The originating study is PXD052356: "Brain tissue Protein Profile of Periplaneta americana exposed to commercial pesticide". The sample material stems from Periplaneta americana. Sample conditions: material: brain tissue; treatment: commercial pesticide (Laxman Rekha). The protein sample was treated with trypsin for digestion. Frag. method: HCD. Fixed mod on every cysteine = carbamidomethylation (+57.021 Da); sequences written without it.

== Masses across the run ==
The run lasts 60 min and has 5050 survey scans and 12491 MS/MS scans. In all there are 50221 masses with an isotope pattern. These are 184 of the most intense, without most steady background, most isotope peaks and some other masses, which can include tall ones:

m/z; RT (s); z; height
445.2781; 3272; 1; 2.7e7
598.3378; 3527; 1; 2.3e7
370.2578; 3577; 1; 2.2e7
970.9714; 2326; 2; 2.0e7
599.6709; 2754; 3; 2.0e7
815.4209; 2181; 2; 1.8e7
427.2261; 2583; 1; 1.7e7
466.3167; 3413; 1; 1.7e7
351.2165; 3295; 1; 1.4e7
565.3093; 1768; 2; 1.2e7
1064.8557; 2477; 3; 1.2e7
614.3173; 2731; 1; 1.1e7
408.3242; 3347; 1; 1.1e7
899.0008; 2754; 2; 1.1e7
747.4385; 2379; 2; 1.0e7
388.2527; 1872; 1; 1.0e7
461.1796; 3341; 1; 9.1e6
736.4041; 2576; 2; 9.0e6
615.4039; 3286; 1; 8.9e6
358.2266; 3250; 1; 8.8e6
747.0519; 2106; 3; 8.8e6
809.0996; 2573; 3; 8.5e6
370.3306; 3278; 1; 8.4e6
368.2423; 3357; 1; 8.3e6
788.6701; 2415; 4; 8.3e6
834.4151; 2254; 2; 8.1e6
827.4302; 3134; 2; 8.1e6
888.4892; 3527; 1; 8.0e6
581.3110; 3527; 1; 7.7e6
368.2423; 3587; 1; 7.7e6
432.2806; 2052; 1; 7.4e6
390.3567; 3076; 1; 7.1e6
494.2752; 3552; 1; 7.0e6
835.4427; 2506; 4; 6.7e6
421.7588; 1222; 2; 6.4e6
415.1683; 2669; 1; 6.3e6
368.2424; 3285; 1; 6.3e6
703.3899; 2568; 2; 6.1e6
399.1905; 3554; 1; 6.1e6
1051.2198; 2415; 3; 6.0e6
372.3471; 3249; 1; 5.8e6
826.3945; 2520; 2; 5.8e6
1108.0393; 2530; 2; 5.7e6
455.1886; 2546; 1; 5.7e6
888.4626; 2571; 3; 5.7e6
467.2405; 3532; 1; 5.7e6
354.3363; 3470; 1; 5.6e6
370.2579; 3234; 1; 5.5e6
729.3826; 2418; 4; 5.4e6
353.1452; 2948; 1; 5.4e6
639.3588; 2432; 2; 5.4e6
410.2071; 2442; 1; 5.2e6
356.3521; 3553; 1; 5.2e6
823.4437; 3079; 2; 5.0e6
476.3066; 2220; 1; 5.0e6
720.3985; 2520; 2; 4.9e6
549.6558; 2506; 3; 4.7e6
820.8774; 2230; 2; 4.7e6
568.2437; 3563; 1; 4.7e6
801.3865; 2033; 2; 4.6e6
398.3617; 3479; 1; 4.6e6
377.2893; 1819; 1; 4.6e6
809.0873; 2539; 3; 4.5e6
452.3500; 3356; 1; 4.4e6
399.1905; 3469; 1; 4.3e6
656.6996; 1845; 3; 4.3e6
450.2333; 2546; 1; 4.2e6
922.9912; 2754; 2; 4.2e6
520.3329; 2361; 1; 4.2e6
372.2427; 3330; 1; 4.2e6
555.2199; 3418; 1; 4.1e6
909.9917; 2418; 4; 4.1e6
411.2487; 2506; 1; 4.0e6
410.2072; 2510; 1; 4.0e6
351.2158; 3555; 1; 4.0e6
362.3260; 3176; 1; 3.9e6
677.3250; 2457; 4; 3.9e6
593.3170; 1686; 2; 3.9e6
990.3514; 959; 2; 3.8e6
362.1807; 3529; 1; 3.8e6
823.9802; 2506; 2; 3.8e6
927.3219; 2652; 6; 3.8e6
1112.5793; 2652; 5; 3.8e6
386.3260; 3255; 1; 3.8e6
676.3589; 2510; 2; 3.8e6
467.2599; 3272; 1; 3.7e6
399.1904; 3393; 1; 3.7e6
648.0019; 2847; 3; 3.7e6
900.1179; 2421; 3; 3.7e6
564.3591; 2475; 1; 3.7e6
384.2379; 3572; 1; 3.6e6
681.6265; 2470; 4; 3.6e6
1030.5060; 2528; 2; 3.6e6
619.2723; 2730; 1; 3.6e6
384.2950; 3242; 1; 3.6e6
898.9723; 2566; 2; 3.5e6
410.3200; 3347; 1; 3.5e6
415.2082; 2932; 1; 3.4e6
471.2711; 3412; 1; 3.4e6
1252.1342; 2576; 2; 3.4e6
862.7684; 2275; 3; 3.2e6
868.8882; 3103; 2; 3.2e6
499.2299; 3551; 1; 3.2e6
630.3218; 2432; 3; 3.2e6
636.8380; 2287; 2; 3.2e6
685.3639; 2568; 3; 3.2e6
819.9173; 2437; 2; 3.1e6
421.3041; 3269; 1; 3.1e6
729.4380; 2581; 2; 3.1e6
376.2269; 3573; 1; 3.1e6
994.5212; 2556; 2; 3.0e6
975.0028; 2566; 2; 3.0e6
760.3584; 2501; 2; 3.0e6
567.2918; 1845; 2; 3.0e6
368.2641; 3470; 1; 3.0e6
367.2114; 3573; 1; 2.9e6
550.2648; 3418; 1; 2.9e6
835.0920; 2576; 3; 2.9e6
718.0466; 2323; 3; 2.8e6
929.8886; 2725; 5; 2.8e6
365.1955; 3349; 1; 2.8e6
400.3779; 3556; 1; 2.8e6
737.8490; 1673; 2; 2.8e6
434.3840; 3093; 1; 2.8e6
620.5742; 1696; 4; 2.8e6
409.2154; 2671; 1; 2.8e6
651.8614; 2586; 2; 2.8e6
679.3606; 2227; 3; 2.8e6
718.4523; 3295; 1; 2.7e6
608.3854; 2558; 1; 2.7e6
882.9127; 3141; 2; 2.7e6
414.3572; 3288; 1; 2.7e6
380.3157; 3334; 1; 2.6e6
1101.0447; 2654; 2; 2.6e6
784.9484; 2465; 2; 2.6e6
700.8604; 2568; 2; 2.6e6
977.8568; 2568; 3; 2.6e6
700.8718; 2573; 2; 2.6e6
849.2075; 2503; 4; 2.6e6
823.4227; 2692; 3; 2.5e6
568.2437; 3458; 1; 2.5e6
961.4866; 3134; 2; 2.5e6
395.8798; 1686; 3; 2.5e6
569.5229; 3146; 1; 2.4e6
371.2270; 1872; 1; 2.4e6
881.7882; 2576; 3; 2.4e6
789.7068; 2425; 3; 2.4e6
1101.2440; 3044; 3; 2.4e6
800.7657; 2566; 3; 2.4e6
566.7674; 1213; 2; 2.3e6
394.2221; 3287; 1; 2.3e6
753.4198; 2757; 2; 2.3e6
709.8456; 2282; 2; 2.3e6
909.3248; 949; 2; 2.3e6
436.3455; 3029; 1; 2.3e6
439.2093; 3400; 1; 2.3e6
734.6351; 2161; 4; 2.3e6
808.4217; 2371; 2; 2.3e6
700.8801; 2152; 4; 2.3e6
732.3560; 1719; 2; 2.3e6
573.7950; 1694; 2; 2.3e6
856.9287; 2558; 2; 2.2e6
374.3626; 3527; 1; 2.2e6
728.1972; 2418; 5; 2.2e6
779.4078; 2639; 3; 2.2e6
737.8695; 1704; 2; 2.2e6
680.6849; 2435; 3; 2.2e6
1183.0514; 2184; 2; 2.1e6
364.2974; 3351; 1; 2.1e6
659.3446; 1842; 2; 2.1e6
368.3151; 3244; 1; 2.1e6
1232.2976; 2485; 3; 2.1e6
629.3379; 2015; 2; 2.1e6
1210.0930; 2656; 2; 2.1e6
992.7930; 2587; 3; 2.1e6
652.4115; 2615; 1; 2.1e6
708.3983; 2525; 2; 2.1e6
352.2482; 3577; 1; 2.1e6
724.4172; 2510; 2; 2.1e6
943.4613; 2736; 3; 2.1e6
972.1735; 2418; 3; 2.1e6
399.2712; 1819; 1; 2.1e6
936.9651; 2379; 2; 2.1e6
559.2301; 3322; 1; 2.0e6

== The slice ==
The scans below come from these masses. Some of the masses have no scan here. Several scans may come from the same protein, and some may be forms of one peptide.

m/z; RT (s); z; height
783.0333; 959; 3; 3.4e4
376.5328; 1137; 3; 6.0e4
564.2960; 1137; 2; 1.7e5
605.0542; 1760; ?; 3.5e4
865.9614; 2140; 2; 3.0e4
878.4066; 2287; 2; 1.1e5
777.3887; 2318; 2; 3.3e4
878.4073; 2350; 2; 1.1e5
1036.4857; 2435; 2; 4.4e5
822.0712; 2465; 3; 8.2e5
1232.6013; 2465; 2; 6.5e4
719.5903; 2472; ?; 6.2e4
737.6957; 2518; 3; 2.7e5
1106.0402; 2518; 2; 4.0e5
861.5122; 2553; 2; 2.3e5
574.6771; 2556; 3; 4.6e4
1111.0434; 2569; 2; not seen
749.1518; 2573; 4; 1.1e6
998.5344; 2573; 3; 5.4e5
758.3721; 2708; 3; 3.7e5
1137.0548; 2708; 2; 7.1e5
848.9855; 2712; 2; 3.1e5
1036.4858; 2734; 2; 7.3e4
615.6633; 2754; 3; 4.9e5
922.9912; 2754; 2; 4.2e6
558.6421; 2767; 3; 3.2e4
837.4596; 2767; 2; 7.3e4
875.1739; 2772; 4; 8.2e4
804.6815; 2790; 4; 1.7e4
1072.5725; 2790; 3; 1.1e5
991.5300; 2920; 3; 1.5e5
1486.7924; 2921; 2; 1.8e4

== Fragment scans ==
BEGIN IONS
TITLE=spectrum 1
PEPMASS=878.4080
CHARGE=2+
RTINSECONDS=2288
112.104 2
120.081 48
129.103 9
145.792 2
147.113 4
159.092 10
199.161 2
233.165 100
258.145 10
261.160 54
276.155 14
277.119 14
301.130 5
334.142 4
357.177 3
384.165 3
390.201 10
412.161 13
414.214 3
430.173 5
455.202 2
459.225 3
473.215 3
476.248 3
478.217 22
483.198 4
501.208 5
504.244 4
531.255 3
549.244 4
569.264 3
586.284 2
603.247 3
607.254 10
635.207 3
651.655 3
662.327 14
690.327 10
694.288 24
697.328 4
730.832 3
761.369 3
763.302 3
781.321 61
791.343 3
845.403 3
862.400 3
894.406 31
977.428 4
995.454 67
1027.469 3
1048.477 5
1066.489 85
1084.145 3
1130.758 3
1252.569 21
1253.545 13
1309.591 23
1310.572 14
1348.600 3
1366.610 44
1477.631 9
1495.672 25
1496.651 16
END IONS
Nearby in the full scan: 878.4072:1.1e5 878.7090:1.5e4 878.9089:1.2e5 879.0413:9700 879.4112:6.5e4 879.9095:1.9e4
Possible identities:
  LFEGGWATLSSESN[+0.9840]EK [99%]
Fragment assignments: 120.081 (imm. F) | 129.103 (y1-H2O) | 147.113 (y1) | 159.092 (imm. W) | 233.165 (a2) | 258.145 (y2-H2O) | 261.160 (b2) | 276.155 (y2) | 277.119 (FE internal) | 301.130 (GGW internal) | 334.142 (FEG internal) | 390.201 (b3) | 430.173 (EGGW internal) | 476.248 (a5) | 478.217 (y4) | 504.244 (b5) | 607.254 (y5) | 662.327 (a6) | 690.327 (b6) | 694.288 (y6) | 761.369 (b7) | 781.321 (y7) | 894.406 (y8) | 995.454 (y9) | 1048.477 (y10-H2O) | 1066.489 (y10) | 1252.569 (y11) | 1309.591 (y12) | 1348.600 (y13-H2O) | 1366.610 (y13) | 1477.631 (y14-H2O)

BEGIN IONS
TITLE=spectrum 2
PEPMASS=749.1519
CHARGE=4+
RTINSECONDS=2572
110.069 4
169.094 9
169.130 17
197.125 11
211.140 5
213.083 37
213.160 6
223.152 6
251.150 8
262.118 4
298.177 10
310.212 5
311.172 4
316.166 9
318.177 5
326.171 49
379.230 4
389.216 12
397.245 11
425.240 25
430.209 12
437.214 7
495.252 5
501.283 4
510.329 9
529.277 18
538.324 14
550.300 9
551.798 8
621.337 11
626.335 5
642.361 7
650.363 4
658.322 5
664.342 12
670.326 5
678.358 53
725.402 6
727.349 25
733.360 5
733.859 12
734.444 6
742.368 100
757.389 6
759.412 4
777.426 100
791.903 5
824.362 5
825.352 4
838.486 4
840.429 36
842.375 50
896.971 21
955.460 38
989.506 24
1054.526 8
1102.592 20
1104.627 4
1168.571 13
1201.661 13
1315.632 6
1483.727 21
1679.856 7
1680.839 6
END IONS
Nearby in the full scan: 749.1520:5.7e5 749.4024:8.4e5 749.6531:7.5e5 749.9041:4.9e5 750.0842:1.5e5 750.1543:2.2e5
Possible identities:
  HIADLAGVPDLVLPVPAFNVIN[+0.9840]GGSHAGNK [99%]
Fragment assignments: 213.160 (LV internal) | 251.150 (b2) | 262.118 (FN internal) | 310.212 (VLP internal) | 311.172 (b6^2+) | 316.166 (PAF internal) | 318.177 (y3) | 326.171 (PDL internal) | 389.216 (y4) | 425.240 (VPDL internal) | 430.209 (PAFN internal) | 437.214 (b4) | 495.252 (b10^2+) | 529.277 (PAFNV internal) | 538.324 (PDLVL internal) | 550.300 (b5) | 551.798 (b11^2+) | 621.337 (b6) | 642.361 (PAFNVI internal) | 650.363 (a7) | 658.322 (y13^2+) | 670.326 (y7) | 678.358 (b7) | 727.349 (y8) | 733.360 (y15-H2O^2+) | 733.859 (y15-NH3^2+) | 742.368 (y15^2+) | 759.412 (b8-H2O) | 777.426 (b8) | 791.903 (y16^2+) | 824.362 (y9-H2O) | 825.352 (y9-NH3) | 840.429 (y17^2+) | 842.375 (y9) | 896.971 (y18^2+) | 955.460 (y10) | 989.506 (b10) | 1054.526 (y11) | 1102.592 (b11) | 1168.571 (y12) | 1201.661 (b12) | 1315.632 (y13) | 1483.727 (y15) | 1679.856 (y17)

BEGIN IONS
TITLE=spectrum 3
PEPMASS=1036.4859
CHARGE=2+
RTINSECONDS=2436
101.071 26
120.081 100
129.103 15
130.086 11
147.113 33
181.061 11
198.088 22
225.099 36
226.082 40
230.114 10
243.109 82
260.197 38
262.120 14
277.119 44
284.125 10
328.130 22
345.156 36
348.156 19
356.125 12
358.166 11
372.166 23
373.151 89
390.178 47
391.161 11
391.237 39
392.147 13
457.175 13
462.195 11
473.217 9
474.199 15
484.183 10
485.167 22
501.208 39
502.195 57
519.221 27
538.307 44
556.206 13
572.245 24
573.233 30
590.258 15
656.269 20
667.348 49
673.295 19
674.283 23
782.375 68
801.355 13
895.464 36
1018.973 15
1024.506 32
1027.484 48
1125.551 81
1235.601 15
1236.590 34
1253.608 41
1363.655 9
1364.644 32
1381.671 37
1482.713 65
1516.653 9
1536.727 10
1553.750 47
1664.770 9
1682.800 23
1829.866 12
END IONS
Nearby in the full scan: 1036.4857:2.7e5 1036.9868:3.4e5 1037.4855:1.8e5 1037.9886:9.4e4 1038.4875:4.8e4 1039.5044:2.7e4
Possible identities:
  QNFEATQQTEIDEFMLK [99%]
Fragment assignments: 101.071 (a1) | 120.081 (imm. F) | 129.103 (y1-H2O) | 130.086 (y1-NH3) | 147.113 (y1) | 225.099 (b2-H2O) | 226.082 (b2-NH3) | 230.114 (TQ internal) | 243.109 (b2) | 260.197 (y2) | 262.120 (NF internal) | 277.119 (FE internal) | 348.156 (FEA internal) | 372.166 (b3-H2O) | 373.151 (b3-NH3) | 390.178 (b3) | 391.161 (NFE internal) | 391.237 (y3) | 392.147 (DEF internal) | 462.195 (NFEA internal) | 501.208 (b4-H2O) | 502.195 (b4-NH3) | 519.221 (b4) | 538.307 (y4) | 572.245 (b5-H2O) | 573.233 (b5-NH3) | 590.258 (b5) | 667.348 (y5) | 673.295 (b6-H2O) | 674.283 (b6-NH3) | 782.375 (y6) | 801.355 (b7-H2O) | 895.464 (y7) | 1024.506 (y8) | 1027.484 (precursor-H2O^2+) | 1125.551 (y9) | 1235.601 (y10-H2O) | 1236.590 (y10-NH3) | 1253.608 (y10) | 1363.655 (y11-H2O) | 1364.644 (y11-NH3) | 1381.671 (y11) | 1482.713 (y12) | 1516.653 (b13-H2O) | 1536.727 (y13-NH3) | 1553.750 (y13) | 1682.800 (y14) | 1829.866 (y15)

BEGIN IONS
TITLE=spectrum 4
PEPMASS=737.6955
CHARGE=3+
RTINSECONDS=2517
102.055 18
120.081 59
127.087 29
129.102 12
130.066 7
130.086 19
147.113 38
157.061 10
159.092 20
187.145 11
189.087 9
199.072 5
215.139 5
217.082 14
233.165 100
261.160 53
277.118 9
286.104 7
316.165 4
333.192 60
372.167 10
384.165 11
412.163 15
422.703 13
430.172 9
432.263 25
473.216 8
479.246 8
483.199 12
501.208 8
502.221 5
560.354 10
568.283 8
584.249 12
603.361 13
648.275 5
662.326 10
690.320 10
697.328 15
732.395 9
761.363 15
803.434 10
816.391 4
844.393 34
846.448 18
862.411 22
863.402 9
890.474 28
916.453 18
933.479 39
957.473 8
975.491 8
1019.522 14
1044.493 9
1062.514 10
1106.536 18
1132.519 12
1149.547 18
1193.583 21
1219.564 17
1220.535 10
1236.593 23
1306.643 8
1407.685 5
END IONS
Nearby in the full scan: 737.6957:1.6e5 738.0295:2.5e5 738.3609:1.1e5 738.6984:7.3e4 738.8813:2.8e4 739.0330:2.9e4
Against scan 1, this peptide measures about 455.26 Da heavier. Recurring here: scan 1's b2, b6, b7 and y1. Shifted by that mass: scan 1's y4 to 933.479 (y7 here), y7 to 1236.593 (y10 here).
Possible identities:
  LFEGGWATLSSESNEK[+43.0058]VWK [90%]
Fragment assignments: 102.055 (imm. E) | 120.081 (imm. F) | 129.102 (y1-H2O) | 130.086 (y1-NH3) | 147.113 (y1) | 159.092 (imm. W) | 187.145 (TL-CO internal) | 189.087 (SE-CO internal) | 199.072 (SE-H2O internal) | 215.139 (TL internal) | 217.082 (SE internal) | 233.165 (a2) | 261.160 (b2) | 277.118 (FE internal) | 316.165 (y2-NH3) | 333.192 (y2) | 372.167 (GGWA internal) | 430.172 (EGGW internal) | 432.263 (y3) | 603.361 (y4) | 662.326 (a6) | 690.320 (b6) | 732.395 (y5) | 761.363 (b7) | 844.393 (b8-H2O) | 846.448 (y6) | 862.411 (b8) | 916.453 (y7-NH3) | 933.479 (y7) | 957.473 (b9-H2O) | 975.491 (b9) | 1062.514 (b10) | 1132.519 (y9-NH3) | 1149.547 (b11) | 1219.564 (y10-NH3) | 1236.593 (y10)

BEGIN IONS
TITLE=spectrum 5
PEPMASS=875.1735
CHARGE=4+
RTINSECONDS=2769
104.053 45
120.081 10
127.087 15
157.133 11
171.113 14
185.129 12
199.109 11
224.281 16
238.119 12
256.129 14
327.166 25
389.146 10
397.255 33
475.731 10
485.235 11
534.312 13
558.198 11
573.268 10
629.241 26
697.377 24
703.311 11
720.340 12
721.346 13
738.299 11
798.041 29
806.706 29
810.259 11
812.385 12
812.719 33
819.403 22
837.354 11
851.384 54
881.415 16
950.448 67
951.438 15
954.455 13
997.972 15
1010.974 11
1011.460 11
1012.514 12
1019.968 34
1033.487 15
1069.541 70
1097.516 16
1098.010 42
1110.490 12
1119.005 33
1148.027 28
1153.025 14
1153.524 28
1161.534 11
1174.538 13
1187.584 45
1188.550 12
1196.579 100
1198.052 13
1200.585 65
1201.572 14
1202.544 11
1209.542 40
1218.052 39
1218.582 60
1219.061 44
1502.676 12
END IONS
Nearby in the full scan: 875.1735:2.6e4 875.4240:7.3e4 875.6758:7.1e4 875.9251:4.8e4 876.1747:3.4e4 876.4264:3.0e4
Possible identities: no reliable match

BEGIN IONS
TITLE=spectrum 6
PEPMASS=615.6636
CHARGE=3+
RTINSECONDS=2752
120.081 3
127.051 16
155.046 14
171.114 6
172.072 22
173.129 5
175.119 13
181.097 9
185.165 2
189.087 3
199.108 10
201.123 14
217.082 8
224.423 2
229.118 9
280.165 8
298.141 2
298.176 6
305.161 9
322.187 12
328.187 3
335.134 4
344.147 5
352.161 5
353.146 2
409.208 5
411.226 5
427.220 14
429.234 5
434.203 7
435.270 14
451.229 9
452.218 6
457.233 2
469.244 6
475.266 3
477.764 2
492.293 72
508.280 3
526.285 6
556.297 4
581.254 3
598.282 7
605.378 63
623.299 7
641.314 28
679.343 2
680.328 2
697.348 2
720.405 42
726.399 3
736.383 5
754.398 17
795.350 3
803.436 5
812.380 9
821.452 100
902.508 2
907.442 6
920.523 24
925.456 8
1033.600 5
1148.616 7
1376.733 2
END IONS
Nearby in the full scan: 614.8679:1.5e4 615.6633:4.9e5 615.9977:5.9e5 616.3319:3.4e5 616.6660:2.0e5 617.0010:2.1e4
Possible identities:
  GNPTVEVDLVTDLGLFR [99%]
Fragment assignments: 120.081 (imm. F) | 155.046 (b2-NH3) | 171.114 (LG internal) | 172.072 (b2) | 173.129 (TV-CO internal) | 175.119 (y1) | 181.097 (PT-H2O internal) | 189.087 (TD-CO internal) | 199.108 (PT internal) | 201.123 (TV internal) | 217.082 (TD internal) | 229.118 (VE internal) | 280.165 (PTV-H2O internal) | 298.176 (PTV internal) | 305.161 (y2-NH3) | 322.187 (y2) | 328.187 (VEV internal) | 344.147 (EVD internal) | 352.161 (b4-H2O) | 353.146 (b4-NH3) | 411.226 (y7^2+) | 427.220 (PTVE internal) | 429.234 (TVEV internal) | 435.270 (y3) | 451.229 (b5-H2O) | 452.218 (b5-NH3) | 457.233 (EVDL internal) | 469.244 (b5) | 475.266 (y4-NH3) | 492.293 (y4) | 526.285 (PTVEV internal) | 581.254 (b6-NH3) | 598.282 (b6) | 605.378 (y5) | 641.314 (PTVEVD internal) | 679.343 (b7-H2O) | 680.328 (b7-NH3) | 697.348 (b7) | 720.405 (y6) | 795.350 (b8-NH3) | 803.436 (y7-H2O) | 812.380 (b8) | 821.452 (y7) | 902.508 (y8-H2O) | 907.442 (b9-H2O) | 920.523 (y8) | 925.456 (b9) | 1033.600 (y9) | 1148.616 (y10) | 1376.733 (y12)

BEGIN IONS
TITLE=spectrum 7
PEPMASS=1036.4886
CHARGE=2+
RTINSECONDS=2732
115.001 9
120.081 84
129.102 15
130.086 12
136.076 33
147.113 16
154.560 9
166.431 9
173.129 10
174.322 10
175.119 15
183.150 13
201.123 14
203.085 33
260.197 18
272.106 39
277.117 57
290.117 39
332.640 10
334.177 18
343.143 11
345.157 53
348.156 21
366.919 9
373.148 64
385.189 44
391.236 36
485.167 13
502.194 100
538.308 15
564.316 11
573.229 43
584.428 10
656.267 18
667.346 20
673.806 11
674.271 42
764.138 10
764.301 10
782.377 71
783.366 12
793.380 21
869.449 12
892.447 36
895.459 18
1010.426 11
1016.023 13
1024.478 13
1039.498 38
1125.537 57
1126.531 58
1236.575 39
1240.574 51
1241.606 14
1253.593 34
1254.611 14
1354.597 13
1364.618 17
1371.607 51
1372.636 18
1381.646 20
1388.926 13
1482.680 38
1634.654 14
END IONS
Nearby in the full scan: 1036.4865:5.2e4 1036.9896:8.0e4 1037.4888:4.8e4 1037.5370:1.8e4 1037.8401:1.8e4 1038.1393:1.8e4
Same precursor as scan 3, but 5 min later. Shared peaks include that scan's y3, y4, y5, y6, y7, y9, y10 and y11.
Possible identities:
  QNFEATQQTEIDEFMLK [99%]
Fragment assignments: 120.081 (imm. F) | 129.102 (y1-H2O) | 130.086 (y1-NH3) | 147.113 (y1) | 260.197 (y2) | 277.117 (FE internal) | 348.156 (FEA internal) | 373.148 (b3-NH3) | 391.236 (y3) | 502.194 (b4-NH3) | 538.308 (y4) | 573.229 (b5-NH3) | 667.346 (y5) | 674.271 (b6-NH3) | 782.377 (y6) | 895.459 (y7) | 1125.537 (y9) | 1126.531 (y9 iso1) | 1236.575 (y10-NH3) | 1253.593 (y10) | 1364.618 (y11-NH3) | 1381.646 (y11)

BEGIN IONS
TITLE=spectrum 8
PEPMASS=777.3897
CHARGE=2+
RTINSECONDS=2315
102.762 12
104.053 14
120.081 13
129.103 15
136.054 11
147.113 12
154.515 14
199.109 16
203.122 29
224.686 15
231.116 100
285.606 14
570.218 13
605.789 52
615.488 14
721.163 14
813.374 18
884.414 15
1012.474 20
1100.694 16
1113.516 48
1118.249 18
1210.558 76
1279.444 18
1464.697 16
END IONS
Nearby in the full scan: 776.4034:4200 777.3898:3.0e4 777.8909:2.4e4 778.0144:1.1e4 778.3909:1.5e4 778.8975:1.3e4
Possible identities:
  MVLPTGAASFTEAMK [99%]
Fragment assignments: 104.053 (imm. M) | 120.081 (imm. F) | 129.103 (y1-H2O) | 147.113 (y1) | 203.122 (a2) | 231.116 (b2) | 605.789 (y12^2+) | 813.374 (y7) | 884.414 (y8) | 1012.474 (y10) | 1113.516 (y11) | 1210.558 (y12)

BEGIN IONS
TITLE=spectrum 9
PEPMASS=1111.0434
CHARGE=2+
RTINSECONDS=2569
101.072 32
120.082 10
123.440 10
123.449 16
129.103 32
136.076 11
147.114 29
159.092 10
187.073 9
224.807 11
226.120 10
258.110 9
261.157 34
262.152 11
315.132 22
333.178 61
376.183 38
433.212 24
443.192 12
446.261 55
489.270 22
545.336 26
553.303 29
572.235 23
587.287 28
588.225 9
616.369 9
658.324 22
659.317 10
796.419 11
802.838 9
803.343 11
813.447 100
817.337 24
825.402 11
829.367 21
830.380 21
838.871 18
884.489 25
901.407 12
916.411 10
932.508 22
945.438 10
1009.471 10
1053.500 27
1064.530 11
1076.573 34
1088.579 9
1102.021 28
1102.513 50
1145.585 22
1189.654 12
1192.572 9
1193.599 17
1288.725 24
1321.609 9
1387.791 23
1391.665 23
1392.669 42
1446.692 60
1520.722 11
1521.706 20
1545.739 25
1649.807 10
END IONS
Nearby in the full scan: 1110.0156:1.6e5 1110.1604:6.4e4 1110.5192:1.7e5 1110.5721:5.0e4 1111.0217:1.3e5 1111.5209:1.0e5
Possible identities:
  FGLDATAVGDEGGFAPNILDNK [99%]
Fragment assignments: 120.082 (imm. F) | 129.103 (y1-H2O) | 147.114 (y1) | 261.157 (y2) | 376.183 (y3) | 433.212 (b4) | 489.270 (y4) | 553.303 (PNILD internal) | 587.287 (b6-H2O) | 658.324 (b7-H2O) | 796.419 (y7-NH3) | 813.447 (y7) | 884.489 (y8) | 1088.579 (y10) | 1102.021 (precursor-H2O^2+) | 1102.513 (precursor-NH3^2+) | 1145.585 (y11) | 1446.692 (y14) | 1545.739 (y15)

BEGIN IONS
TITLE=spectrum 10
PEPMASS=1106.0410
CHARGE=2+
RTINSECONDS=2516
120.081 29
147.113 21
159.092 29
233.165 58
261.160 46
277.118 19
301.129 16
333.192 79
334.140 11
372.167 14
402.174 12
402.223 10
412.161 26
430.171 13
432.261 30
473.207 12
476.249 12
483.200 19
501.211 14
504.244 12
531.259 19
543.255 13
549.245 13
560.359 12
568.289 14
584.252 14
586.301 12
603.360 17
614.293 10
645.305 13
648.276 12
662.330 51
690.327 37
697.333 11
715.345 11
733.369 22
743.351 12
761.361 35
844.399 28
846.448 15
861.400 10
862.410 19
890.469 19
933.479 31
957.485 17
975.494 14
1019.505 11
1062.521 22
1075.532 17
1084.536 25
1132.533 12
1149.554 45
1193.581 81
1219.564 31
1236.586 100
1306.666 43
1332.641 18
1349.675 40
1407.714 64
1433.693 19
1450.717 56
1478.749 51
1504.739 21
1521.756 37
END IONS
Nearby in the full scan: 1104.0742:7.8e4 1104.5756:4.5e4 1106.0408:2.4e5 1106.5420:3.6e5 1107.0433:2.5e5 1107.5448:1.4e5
Same neutral mass as scan 4, in a different charge state and at about the same time. The peaks in common include that scan's b11, y1, y2, y3, y4, y6, y7 and y10.
Possible identities:
  LFEGGWATLSSESNEK[+43.0058]VWK [90%]
Fragment assignments: 120.081 (imm. F) | 147.113 (y1) | 159.092 (imm. W) | 233.165 (a2) | 261.160 (b2) | 277.118 (FE internal) | 301.129 (GGW internal) | 333.192 (y2) | 334.140 (FEG internal) | 372.167 (GGWA internal) | 430.171 (EGGW internal) | 432.261 (y3) | 476.249 (a5) | 504.244 (b5) | 586.301 (EK[+43.0058]VW internal) | 603.360 (y4) | 662.330 (a6) | 690.327 (b6) | 733.369 (a7) | 743.351 (b7-H2O) | 761.361 (b7) | 844.399 (b8-H2O) | 846.448 (y6) | 862.410 (b8) | 933.479 (y7) | 957.485 (b9-H2O) | 975.494 (b9) | 1062.521 (b10) | 1132.533 (y9-NH3) | 1149.554 (b11) | 1219.564 (y10-NH3) | 1236.586 (y10) | 1332.641 (y11-NH3) | 1349.675 (y11) | 1433.693 (y12-NH3) | 1450.717 (y12) | 1504.739 (y13-NH3) | 1521.756 (y13)

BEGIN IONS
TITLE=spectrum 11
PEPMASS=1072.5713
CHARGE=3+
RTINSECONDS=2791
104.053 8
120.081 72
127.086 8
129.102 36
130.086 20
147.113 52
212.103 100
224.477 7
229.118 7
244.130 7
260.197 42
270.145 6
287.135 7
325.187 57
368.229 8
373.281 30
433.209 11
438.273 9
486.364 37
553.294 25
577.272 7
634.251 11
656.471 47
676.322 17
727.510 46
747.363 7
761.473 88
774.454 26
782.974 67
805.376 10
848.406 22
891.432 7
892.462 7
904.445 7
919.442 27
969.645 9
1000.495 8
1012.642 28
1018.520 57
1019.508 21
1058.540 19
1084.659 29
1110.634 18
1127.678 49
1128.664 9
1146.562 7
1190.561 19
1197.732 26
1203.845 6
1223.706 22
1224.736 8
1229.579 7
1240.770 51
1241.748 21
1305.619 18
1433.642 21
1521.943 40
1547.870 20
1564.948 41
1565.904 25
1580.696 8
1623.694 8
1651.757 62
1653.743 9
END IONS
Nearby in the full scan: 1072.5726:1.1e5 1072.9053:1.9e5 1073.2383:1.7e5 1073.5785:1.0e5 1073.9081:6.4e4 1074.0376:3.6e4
Possible identities:
  DKFGLDATAVGDEGGFAPNILDNK[+43.0058]AGLLLIK [90%]
Fragment assignments: 120.081 (imm. F) | 129.102 (y1-H2O) | 130.086 (y1-NH3) | 147.113 (y1) | 212.103 (PN internal) | 229.118 (LD internal) | 244.130 (b2) | 260.197 (y2) | 325.187 (PNI internal) | 373.281 (y3) | 433.209 (FGLD internal) | 438.273 (PNIL internal) | 486.364 (y4) | 553.294 (PNILD internal) | 656.471 (y6) | 676.322 (b6) | 727.510 (y7) | 747.363 (b7) | 774.454 (y14-NH3^2+) | 782.974 (y14^2+) | 848.406 (b8) | 919.442 (b9) | 1000.495 (b10-H2O) | 1012.642 (y9) | 1018.520 (b10) | 1110.634 (y10-NH3) | 1127.678 (y10) | 1190.561 (b12) | 1240.770 (y11) | 1433.642 (b15) | 1564.948 (y14) | 1580.696 (b16) | 1651.757 (b17)

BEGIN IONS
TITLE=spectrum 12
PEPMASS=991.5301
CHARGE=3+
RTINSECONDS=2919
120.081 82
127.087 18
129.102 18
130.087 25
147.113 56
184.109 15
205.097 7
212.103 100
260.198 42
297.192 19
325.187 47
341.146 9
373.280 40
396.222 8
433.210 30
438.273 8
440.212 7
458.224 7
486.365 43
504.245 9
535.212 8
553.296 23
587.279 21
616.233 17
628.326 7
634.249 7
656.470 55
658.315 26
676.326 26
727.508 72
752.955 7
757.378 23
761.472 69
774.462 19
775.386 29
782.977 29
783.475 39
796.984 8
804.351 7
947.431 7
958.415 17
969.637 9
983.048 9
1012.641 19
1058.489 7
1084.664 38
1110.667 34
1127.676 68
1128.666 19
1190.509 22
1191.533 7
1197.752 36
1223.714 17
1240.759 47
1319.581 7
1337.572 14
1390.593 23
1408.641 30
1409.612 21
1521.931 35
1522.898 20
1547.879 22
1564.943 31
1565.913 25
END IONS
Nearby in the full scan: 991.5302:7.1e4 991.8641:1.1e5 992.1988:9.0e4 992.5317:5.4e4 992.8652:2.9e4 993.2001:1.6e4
Compared with scan 11, the neutral mass is about 243.12 Da lighter. The peaks in common include scan 11's y4, y6, y7, y9, y10, y11, y14 and y14^2+. Moved by the same mass: scan 11's b6 to 433.210 (b4 here), b7 to 504.245 (b5 here), b9 to 676.326 (b7 here), b17 to 1408.641 (b15 here).
Possible identities:
  FGLDATAVGDEGGFAPNILDNK[+43.0058]AGLLLIK [90%]
Fragment assignments: 120.081 (imm. F) | 129.102 (y1-H2O) | 130.087 (y1-NH3) | 147.113 (y1) | 184.109 (PN-CO internal) | 205.097 (b2) | 212.103 (PN internal) | 260.198 (y2) | 325.187 (PNI internal) | 373.280 (y3) | 396.222 (APNI internal) | 433.210 (b4) | 438.273 (PNIL internal) | 486.365 (y4) | 504.245 (b5) | 553.296 (PNILD internal) | 587.279 (b6-H2O) | 656.470 (y6) | 658.315 (b7-H2O) | 676.326 (b7) | 727.508 (y7) | 757.378 (b8-H2O) | 774.462 (y14-NH3^2+) | 782.977 (y14^2+) | 783.475 (y14^2+ iso1) | 1012.641 (y9) | 1058.489 (b11-H2O) | 1127.676 (y10) | 1240.759 (y11) | 1319.581 (b14-H2O) | 1408.641 (b15) | 1564.943 (y14)

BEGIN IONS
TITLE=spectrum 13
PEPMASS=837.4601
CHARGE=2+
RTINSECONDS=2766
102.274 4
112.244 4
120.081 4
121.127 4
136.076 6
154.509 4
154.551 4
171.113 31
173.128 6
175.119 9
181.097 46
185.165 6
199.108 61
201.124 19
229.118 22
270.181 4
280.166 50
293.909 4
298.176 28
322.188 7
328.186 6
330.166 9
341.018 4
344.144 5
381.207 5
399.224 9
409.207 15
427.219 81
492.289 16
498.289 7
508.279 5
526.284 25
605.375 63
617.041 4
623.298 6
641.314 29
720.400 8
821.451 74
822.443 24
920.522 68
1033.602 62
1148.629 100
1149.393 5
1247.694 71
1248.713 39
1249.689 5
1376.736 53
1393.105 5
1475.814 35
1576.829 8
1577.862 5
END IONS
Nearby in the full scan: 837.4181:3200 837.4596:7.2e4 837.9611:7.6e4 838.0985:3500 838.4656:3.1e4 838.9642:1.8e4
Compared with scan 6, this peptide measures about 171.06 Da lighter. The peaks in common include that scan's y4, y5, y6, y7, y8, y9, y10 and y12. Shifted by that mass: that scan's b5 to 298.176 (b3 here), b6 to 427.219 (b4 here), b7 to 526.284 (b5 here), b8 to 641.314 (b6 here).
Possible identities:
  PTVEVDLVTDLGLFR [99%]
Fragment assignments: 120.081 (imm. F) | 171.113 (a2) | 173.128 (TV-CO internal) | 175.119 (y1) | 181.097 (b2-H2O) | 199.108 (b2) | 201.124 (TV internal) | 229.118 (VE internal) | 270.181 (a3) | 280.166 (b3-H2O) | 298.176 (b3) | 322.188 (y2) | 328.186 (VEV internal) | 330.166 (TVE internal) | 344.144 (EVD internal) | 399.224 (a4) | 409.207 (b4-H2O) | 427.219 (b4) | 492.289 (y4) | 498.289 (a5) | 508.279 (b5-H2O) | 526.284 (b5) | 605.375 (y5) | 623.298 (b6-H2O) | 641.314 (b6) | 720.400 (y6) | 821.451 (y7) | 920.522 (y8) | 1033.602 (y9) | 1148.629 (y10) | 1247.694 (y11) | 1376.736 (y12) | 1475.814 (y13)

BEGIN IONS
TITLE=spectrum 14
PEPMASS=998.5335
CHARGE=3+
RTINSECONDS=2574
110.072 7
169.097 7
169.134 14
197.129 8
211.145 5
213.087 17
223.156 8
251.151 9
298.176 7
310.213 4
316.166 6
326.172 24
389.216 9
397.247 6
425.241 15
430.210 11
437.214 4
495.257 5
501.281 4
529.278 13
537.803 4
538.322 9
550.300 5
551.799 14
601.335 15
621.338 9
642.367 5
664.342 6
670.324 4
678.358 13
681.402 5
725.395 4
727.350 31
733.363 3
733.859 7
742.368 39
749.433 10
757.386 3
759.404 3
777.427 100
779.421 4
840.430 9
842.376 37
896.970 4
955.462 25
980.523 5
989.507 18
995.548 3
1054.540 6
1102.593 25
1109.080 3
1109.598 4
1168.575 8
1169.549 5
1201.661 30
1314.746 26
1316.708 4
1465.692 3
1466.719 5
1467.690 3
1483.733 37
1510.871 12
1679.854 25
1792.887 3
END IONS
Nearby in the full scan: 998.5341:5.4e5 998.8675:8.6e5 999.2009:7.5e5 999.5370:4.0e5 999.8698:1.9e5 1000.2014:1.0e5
Same neutral mass as scan 2, in a different charge state and at about the same time. Recurring here: scan 2's y10, y11, y12, y15, y15^2+, y17, y17^2+ and y18^2+.
Possible identities:
  HIADLAGVPDLVLPVPAFNVIN[+0.9840]GGSHAGNK [99%]
Fragment assignments: 110.072 (imm. H) | 169.097 (PA internal) | 169.134 (VP-CO internal) | 197.129 (VP internal) | 211.145 (LP internal) | 213.087 (PD internal) | 223.156 (a2) | 251.151 (b2) | 310.213 (VLP internal) | 316.166 (PAF internal) | 326.172 (PDL internal) | 389.216 (y4) | 425.241 (VPDL internal) | 430.210 (PAFN internal) | 437.214 (b4) | 495.257 (b10^2+) | 529.278 (PAFNV internal) | 538.322 (PDLVL internal) | 550.300 (b5) | 551.799 (b11^2+) | 601.335 (b12^2+) | 621.338 (b6) | 642.367 (PAFNVI internal) | 670.324 (y7) | 678.358 (b7) | 727.350 (y8) | 733.363 (y15-H2O^2+) | 733.859 (y15-NH3^2+) | 742.368 (y15^2+) | 749.433 (a8) | 777.427 (b8) | 840.430 (y17^2+) | 842.376 (y9) | 896.970 (y18^2+) | 955.462 (y10) | 989.507 (b10) | 1054.540 (y11) | 1102.593 (b11) | 1109.080 (y22^2+) | 1168.575 (y12) | 1201.661 (b12) | 1314.746 (b13) | 1466.719 (y15-NH3) | 1483.733 (y15) | 1510.871 (b15) | 1679.854 (y17)

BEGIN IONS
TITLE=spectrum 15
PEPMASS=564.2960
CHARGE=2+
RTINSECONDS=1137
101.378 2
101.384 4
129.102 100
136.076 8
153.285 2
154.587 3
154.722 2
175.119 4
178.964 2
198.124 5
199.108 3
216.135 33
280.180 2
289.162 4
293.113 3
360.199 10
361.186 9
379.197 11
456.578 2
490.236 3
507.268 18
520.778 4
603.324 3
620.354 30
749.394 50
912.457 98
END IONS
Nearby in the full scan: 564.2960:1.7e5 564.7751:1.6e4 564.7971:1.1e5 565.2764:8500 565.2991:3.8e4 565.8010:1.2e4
Possible identities:
  SKYELFANR [99%]
Fragment assignments: 136.076 (imm. Y) | 175.119 (y1) | 198.124 (b2-H2O) | 199.108 (b2-NH3) | 216.135 (b2) | 289.162 (y2) | 293.113 (YE internal) | 360.199 (y3) | 361.186 (b3-H2O) | 379.197 (b3) | 507.268 (y4) | 520.778 (y8^2+) | 620.354 (y5) | 749.394 (y6) | 912.457 (y7)

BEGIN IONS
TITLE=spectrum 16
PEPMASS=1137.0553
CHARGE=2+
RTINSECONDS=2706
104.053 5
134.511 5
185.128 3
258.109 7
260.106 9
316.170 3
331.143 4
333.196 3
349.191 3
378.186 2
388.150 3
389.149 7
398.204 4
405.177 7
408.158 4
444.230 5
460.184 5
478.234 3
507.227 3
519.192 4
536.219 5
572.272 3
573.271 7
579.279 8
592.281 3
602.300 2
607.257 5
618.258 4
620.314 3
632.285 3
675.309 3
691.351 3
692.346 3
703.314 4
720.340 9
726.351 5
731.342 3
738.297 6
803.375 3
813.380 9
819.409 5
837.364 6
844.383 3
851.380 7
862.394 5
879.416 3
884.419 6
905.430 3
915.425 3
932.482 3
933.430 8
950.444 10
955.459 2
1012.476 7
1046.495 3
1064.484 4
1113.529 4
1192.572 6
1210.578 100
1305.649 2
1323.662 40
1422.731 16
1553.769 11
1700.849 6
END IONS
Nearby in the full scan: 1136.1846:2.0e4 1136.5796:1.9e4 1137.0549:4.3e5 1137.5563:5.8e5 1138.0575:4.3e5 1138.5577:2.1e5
Compared with scan 8, this peptide measures about 719.33 Da heavier. Shared peaks include scan 8's y7, y8, y10, y11 and y12. Moved by the same mass: scan 8's b2 to 950.444 (b8 here).
Possible identities:
  LAMQEFMVLPTGAASFTEAMK [99%]
Fragment assignments: 104.053 (imm. M) | 185.128 (b2) | 258.109 (QE internal) | 260.106 (MQ internal) | 316.170 (b3) | 331.143 (AMQ internal) | 349.191 (y3) | 378.186 (FMV internal) | 389.149 (MQE internal) | 398.204 (PTGAA internal) | 405.177 (QEF internal) | 408.158 (EFM internal) | 444.230 (b4) | 460.184 (AMQE internal) | 478.234 (y4) | 507.227 (EFMV internal) | 536.219 (MQEF internal) | 573.271 (b5) | 579.279 (y5) | 692.346 (a6) | 703.314 (b6-NH3) | 720.340 (b6) | 726.351 (y6) | 813.380 (y7) | 851.380 (b7) | 884.419 (y8) | 933.430 (b8-NH3) | 950.444 (b8) | 955.459 (y9) | 1012.476 (y10) | 1046.495 (b9-NH3) | 1113.529 (y11) | 1192.572 (y12-H2O) | 1210.578 (y12) | 1305.649 (y13-H2O) | 1323.662 (y13) | 1422.731 (y14) | 1553.769 (y15) | 1700.849 (y16)

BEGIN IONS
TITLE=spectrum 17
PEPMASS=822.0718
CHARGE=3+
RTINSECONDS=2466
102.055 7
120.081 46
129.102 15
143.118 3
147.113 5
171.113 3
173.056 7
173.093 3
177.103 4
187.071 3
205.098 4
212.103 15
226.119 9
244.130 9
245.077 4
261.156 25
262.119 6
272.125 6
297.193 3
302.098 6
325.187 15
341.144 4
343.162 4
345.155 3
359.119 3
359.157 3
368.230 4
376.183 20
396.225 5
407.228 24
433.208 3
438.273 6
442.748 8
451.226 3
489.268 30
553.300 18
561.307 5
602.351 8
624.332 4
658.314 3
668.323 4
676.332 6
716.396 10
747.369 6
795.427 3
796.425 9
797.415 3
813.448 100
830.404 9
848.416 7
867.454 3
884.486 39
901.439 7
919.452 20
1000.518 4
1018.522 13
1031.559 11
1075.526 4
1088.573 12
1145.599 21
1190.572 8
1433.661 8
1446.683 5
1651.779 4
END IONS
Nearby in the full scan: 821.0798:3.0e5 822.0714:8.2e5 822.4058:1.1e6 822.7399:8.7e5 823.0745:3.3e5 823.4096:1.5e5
Relative to scan 9, the neutral mass is about 243.12 Da heavier. Shared peaks include that scan's y2, y3, y4, y7, y8, y10, y11 and y14. Shifted by that mass: scan 9's b4 to 676.332 (b6 here).
Possible identities:
  DKFGLDATAVGDEGGFAPNILDNK [99%]
Fragment assignments: 102.055 (imm. E) | 120.081 (imm. F) | 129.102 (y1-H2O) | 143.118 (GL-CO internal) | 147.113 (y1) | 171.113 (GL internal) | 173.056 (GD internal) | 173.093 (AT internal) | 177.103 (FG-CO internal) | 187.071 (DA internal) | 205.098 (FG internal) | 212.103 (PN internal) | 226.119 (b2-H2O) | 244.130 (b2) | 245.077 (DE internal) | 261.156 (y2) | 262.119 (GGF internal) | 272.125 (VGD internal) | 302.098 (GDE internal) | 325.187 (PNI internal) | 343.162 (LDN internal) | 359.119 (GDEG internal) | 359.157 (y3-NH3) | 376.183 (y3) | 396.225 (APNI internal) | 407.228 (y7^2+) | 433.208 (FGLD internal) | 438.273 (PNIL internal) | 442.748 (y8^2+) | 451.226 (b9-H2O^2+) | 489.268 (y4) | 553.300 (PNILD internal) | 561.307 (b5) | 602.351 (y5) | 658.314 (b6-H2O) | 676.332 (b6) | 716.396 (y6) | 747.369 (b7) | 796.425 (y7-NH3) | 813.448 (y7) | 830.404 (b8-H2O) | 848.416 (b8) | 867.454 (y8-NH3) | 884.486 (y8) | 901.439 (b9-H2O) | 919.452 (b9) | 1000.518 (b10-H2O) | 1018.522 (b10) | 1031.559 (y9) | 1088.573 (y10) | 1145.599 (y11) | 1190.572 (b12) | 1433.661 (b15) | 1446.683 (y14)

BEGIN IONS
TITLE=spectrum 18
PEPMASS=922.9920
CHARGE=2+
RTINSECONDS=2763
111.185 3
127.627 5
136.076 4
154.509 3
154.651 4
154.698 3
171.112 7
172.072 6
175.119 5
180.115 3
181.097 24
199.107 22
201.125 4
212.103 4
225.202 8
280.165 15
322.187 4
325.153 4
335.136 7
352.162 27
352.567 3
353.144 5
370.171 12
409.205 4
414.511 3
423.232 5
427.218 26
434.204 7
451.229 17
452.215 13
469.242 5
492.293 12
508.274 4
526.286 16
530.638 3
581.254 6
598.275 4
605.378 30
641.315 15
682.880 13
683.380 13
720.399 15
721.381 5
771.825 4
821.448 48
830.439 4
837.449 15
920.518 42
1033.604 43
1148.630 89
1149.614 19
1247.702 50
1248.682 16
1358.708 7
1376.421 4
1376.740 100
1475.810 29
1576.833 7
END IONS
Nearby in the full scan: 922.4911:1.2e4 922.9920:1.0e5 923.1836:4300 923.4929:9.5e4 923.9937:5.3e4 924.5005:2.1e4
Same neutral mass as scan 6, at another charge and at about the same time. Shared peaks include scan 6's y4, y5, y6, y7, y8, y9, y10 and y12.
Possible identities:
  GNPTVEVDLVTDLGLFR [99%]
Fragment assignments: 171.112 (LG internal) | 172.072 (b2) | 175.119 (y1) | 181.097 (PT-H2O internal) | 199.107 (PT internal) | 201.125 (TV internal) | 212.103 (NP internal) | 322.187 (y2) | 352.162 (b4-H2O) | 353.144 (b4-NH3) | 370.171 (b4) | 427.218 (PTVE internal) | 451.229 (b5-H2O) | 452.215 (b5-NH3) | 469.242 (b5) | 492.293 (y4) | 526.286 (PTVEV internal) | 581.254 (b6-NH3) | 598.275 (b6) | 605.378 (y5) | 641.315 (PTVEVD internal) | 720.399 (y6) | 821.448 (y7) | 837.449 (y15^2+) | 920.518 (y8) | 1033.604 (y9) | 1148.630 (y10) | 1247.702 (y11) | 1376.740 (y12) | 1475.810 (y13)

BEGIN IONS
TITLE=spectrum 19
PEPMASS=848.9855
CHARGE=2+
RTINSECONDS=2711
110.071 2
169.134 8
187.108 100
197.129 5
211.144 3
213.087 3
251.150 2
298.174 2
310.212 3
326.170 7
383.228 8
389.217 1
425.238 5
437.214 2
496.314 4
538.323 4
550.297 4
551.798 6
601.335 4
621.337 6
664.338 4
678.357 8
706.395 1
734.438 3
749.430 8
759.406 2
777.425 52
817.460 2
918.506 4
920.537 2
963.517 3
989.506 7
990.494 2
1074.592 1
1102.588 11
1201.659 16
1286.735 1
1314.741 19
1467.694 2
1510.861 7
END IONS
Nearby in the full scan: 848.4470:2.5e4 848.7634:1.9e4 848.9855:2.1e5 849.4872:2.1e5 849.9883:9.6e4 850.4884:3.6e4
Compared with scan 2, the neutral mass is about 1296.62 Da lighter. The peaks in common include scan 2's b5, b6, b7, b8, b10, b11, b11^2+ and b12. Moved by the same mass: scan 2's y15 to 187.108 (y2 here), y17 to 383.228 (y4 here).
Possible identities:
  HIADLAGVPDLVLPVPA [99%]
Fragment assignments: 110.071 (imm. H) | 169.134 (VP-CO internal) | 187.108 (y2) | 197.129 (VP internal) | 211.144 (LP internal) | 213.087 (PD internal) | 251.150 (b2) | 310.212 (VLP internal) | 326.170 (PDL internal) | 383.228 (y4) | 389.217 (b8^2+) | 425.238 (VPDL internal) | 437.214 (b4) | 496.314 (y5) | 538.323 (PDLVL internal) | 550.297 (b5) | 551.798 (b11^2+) | 601.335 (b12^2+) | 621.337 (b6) | 678.357 (b7) | 706.395 (b14^2+) | 749.430 (a8) | 759.406 (b8-H2O) | 777.425 (b8) | 920.537 (y9) | 989.506 (b10) | 1074.592 (a11) | 1102.588 (b11) | 1201.659 (b12) | 1314.741 (b13) | 1510.861 (b15)

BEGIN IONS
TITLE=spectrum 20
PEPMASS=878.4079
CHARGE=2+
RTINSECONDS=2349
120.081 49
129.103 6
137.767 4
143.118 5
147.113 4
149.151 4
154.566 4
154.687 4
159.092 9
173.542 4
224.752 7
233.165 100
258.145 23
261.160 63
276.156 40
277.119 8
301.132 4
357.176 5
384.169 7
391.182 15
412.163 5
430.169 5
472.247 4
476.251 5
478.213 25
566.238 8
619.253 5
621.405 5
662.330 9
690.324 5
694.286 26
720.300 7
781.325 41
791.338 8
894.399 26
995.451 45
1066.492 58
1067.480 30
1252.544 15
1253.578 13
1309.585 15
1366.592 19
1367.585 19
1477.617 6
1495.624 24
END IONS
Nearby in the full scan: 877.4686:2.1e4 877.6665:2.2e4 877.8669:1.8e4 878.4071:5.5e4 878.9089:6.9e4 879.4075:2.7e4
Same precursor as scan 1. The peaks in common include that scan's y6, y7, y8, y9, y10, y11, y12 and y13.
Possible identities:
  LFEGGWATLSSESN[+0.9840]EK [99%]
Fragment assignments: 120.081 (imm. F) | 129.103 (y1-H2O) | 147.113 (y1) | 159.092 (imm. W) | 233.165 (a2) | 258.145 (y2-H2O) | 261.160 (b2) | 276.156 (y2) | 277.119 (FE internal) | 391.182 (y3) | 430.169 (EGGW internal) | 478.213 (y4) | 662.330 (a6) | 690.324 (b6) | 694.286 (y6) | 781.325 (y7) | 894.399 (y8) | 995.451 (y9) | 1066.492 (y10) | 1252.544 (y11) | 1309.585 (y12) | 1366.592 (y13) | 1367.585 (y13 iso1) | 1477.617 (y14-H2O)

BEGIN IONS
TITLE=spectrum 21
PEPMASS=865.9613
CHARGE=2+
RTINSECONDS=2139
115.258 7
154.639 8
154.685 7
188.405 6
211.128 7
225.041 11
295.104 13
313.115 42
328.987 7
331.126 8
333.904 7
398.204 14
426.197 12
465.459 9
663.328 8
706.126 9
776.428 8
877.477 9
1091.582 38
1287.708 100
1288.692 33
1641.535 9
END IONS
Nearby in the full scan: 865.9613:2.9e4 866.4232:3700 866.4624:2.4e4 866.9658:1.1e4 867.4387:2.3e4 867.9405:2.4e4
Possible identities:
  EGGSIPVTLTLQETTGK [90%]
Fragment assignments: 313.115 (b4-H2O) | 331.126 (b4) | 426.197 (b5-H2O) | 663.328 (y6) | 776.428 (y7) | 877.477 (y8) | 1091.582 (y10) | 1287.708 (y12)

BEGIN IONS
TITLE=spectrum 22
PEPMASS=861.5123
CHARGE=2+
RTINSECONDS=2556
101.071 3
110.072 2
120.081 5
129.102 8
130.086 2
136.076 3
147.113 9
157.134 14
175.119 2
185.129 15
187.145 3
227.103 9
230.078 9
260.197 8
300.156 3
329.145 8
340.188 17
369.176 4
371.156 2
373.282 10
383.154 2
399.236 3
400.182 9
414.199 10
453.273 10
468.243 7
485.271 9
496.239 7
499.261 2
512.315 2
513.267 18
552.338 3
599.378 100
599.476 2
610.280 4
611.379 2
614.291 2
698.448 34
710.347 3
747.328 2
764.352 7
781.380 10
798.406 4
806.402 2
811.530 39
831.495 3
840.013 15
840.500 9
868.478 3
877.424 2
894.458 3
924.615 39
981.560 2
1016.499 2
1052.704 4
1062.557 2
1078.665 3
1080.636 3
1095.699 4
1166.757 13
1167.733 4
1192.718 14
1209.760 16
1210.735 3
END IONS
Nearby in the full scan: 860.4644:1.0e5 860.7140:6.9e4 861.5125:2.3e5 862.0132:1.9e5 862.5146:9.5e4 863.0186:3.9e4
Possible identities:
  AIDNVNK[+43.0058]IIVPELLK [90%]
Fragment assignments: 129.102 (y1-H2O) | 130.086 (y1-NH3) | 147.113 (y1) | 157.134 (a2) | 185.129 (b2) | 227.103 (PE internal) | 230.078 (DN internal) | 260.197 (y2) | 300.156 (b3) | 329.145 (DNV internal) | 340.188 (PEL internal) | 373.282 (y3) | 399.236 (NK[+43.0058]I internal) | 414.199 (b4) | 453.273 (PELL internal) | 485.271 (a5) | 496.239 (b5-NH3) | 499.261 (NVNK[+43.0058] internal) | 513.267 (b5) | 599.378 (y5) | 610.280 (b6-NH3) | 698.448 (y6) | 781.380 (b7-NH3) | 798.406 (b7) | 811.530 (y7) | 924.615 (y8) | 1209.760 (y10)

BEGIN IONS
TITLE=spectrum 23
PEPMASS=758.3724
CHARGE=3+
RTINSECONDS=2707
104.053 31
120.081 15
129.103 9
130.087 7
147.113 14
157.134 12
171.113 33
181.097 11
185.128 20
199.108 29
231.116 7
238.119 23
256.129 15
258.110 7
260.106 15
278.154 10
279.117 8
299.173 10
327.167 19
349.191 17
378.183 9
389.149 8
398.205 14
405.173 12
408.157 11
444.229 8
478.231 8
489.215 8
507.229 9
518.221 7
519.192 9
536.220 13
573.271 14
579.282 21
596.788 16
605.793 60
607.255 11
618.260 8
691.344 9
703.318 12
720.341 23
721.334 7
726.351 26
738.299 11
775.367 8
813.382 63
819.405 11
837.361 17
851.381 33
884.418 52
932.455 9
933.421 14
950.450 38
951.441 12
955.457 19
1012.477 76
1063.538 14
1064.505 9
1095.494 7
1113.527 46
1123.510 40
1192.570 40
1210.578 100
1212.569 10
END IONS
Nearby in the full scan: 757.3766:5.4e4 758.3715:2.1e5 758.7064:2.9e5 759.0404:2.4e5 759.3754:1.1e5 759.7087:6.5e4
The same neutral mass as scan 16, in a different charge state and at about the same time. Recurring here: scan 16's y5, y6, y7, y8, y9, y10, y11 and y12.
Possible identities:
  LAMQEFMVLPTGAASFTEAMK [99%]
Fragment assignments: 104.053 (imm. M) | 120.081 (imm. F) | 129.103 (y1-H2O) | 130.087 (y1-NH3) | 147.113 (y1) | 157.134 (a2) | 171.113 (PT-CO internal) | 181.097 (PT-H2O internal) | 185.128 (b2) | 199.108 (PT internal) | 231.116 (MV internal) | 238.119 (PTG-H2O internal) | 256.129 (PTG internal) | 258.110 (QE internal) | 260.106 (MQ internal) | 278.154 (y2) | 279.117 (FM internal) | 327.167 (PTGA internal) | 349.191 (y3) | 378.183 (FMV internal) | 389.149 (MQE internal) | 398.205 (PTGAA internal) | 408.157 (EFM internal) | 444.229 (b4) | 478.231 (y4) | 507.229 (EFMV internal) | 536.220 (MQEF internal) | 573.271 (b5) | 579.282 (y5) | 596.788 (y12-H2O^2+) | 605.793 (y12^2+) | 703.318 (b6-NH3) | 720.341 (b6) | 726.351 (y6) | 813.382 (y7) | 851.381 (b7) | 884.418 (y8) | 933.421 (b8-NH3) | 950.450 (b8) | 955.457 (y9) | 1012.477 (y10) | 1063.538 (b9) | 1113.527 (y11) | 1192.570 (y12-H2O) | 1210.578 (y12)

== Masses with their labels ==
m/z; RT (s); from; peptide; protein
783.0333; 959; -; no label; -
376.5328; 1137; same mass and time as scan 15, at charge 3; SKYELFANR; TNT
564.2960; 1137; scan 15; SKYELFANR; TNT
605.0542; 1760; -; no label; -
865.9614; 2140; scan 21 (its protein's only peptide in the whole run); EGGSIPVTLTLQETTGK; Cytosolic non-specific dipeptidase (A0ABQ8SCN4) (rests on one peptide)
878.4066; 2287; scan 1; LFEGGWATLSSESN[+0.9840]EK; TNT
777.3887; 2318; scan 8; MVLPTGAASFTEAMK; Enolase (A0A2P0XIF0)
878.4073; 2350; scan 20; LFEGGWATLSSESN[+0.9840]EK; TNT
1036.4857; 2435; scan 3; QNFEATQQTEIDEFMLK; Enolase (A0A2P0XIF0)
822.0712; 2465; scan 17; DKFGLDATAVGDEGGFAPNILDNK; Enolase (A0A2P0XIF0)
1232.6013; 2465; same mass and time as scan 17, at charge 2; DKFGLDATAVGDEGGFAPNILDNK; Enolase (A0A2P0XIF0)
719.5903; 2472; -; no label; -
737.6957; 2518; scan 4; LFEGGWATLSSESNEK[+43.0058]VWK; TNT
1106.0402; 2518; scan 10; LFEGGWATLSSESNEK[+43.0058]VWK; TNT
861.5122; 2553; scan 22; AIDNVNK[+43.0058]IIVPELLK; Enolase (A0A2P0XIF0)
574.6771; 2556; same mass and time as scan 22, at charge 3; AIDNVNK[+43.0058]IIVPELLK; Enolase (A0A2P0XIF0)
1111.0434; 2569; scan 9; FGLDATAVGDEGGFAPNILDNK; Enolase (A0A2P0XIF0)
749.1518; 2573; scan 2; HIADLAGVPDLVLPVPAFNVIN[+0.9840]GGSHAGNK; Enolase (A0A2P0XIF0)
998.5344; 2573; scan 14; HIADLAGVPDLVLPVPAFNVIN[+0.9840]GGSHAGNK; Enolase (A0A2P0XIF0)
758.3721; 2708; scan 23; LAMQEFMVLPTGAASFTEAMK; Enolase (A0A2P0XIF0)
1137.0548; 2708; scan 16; LAMQEFMVLPTGAASFTEAMK; Enolase (A0A2P0XIF0)
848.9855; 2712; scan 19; HIADLAGVPDLVLPVPA; Enolase (A0A2P0XIF0)
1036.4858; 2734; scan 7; QNFEATQQTEIDEFMLK; Enolase (A0A2P0XIF0)
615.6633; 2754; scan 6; GNPTVEVDLVTDLGLFR; Enolase (A0A2P0XIF0)
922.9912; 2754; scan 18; GNPTVEVDLVTDLGLFR; Enolase (A0A2P0XIF0)
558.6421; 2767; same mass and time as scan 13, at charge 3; PTVEVDLVTDLGLFR; Enolase (A0A2P0XIF0)
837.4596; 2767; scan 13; PTVEVDLVTDLGLFR; Enolase (A0A2P0XIF0)
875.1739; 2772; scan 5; no label; -
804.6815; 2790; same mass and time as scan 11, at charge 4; DKFGLDATAVGDEGGFAPNILDNK[+43.0058]AGLLLIK; Enolase (A0A2P0XIF0)
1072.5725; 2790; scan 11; DKFGLDATAVGDEGGFAPNILDNK[+43.0058]AGLLLIK; Enolase (A0A2P0XIF0)
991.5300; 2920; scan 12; FGLDATAVGDEGGFAPNILDNK[+43.0058]AGLLLIK; Enolase (A0A2P0XIF0)
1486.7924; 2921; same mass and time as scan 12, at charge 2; FGLDATAVGDEGGFAPNILDNK[+43.0058]AGLLLIK; Enolase (A0A2P0XIF0)

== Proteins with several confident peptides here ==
- Scans 1, 4, 10, 15 and 20: 3 peptides of Troponin T (TNT, Q9XZ71). These scans cover residues 280-307 of its 384 residues.
- Scans 2, 3, 6, 7, 8, 9, 11, 12, 13, 14, 16, 17, 18, 19, 22 and 23: 12 peptides of Enolase (A0A2P0XIF0). These scans cover residues 16-32, 65-96, 133-183 and 198-228 of its 433 residues.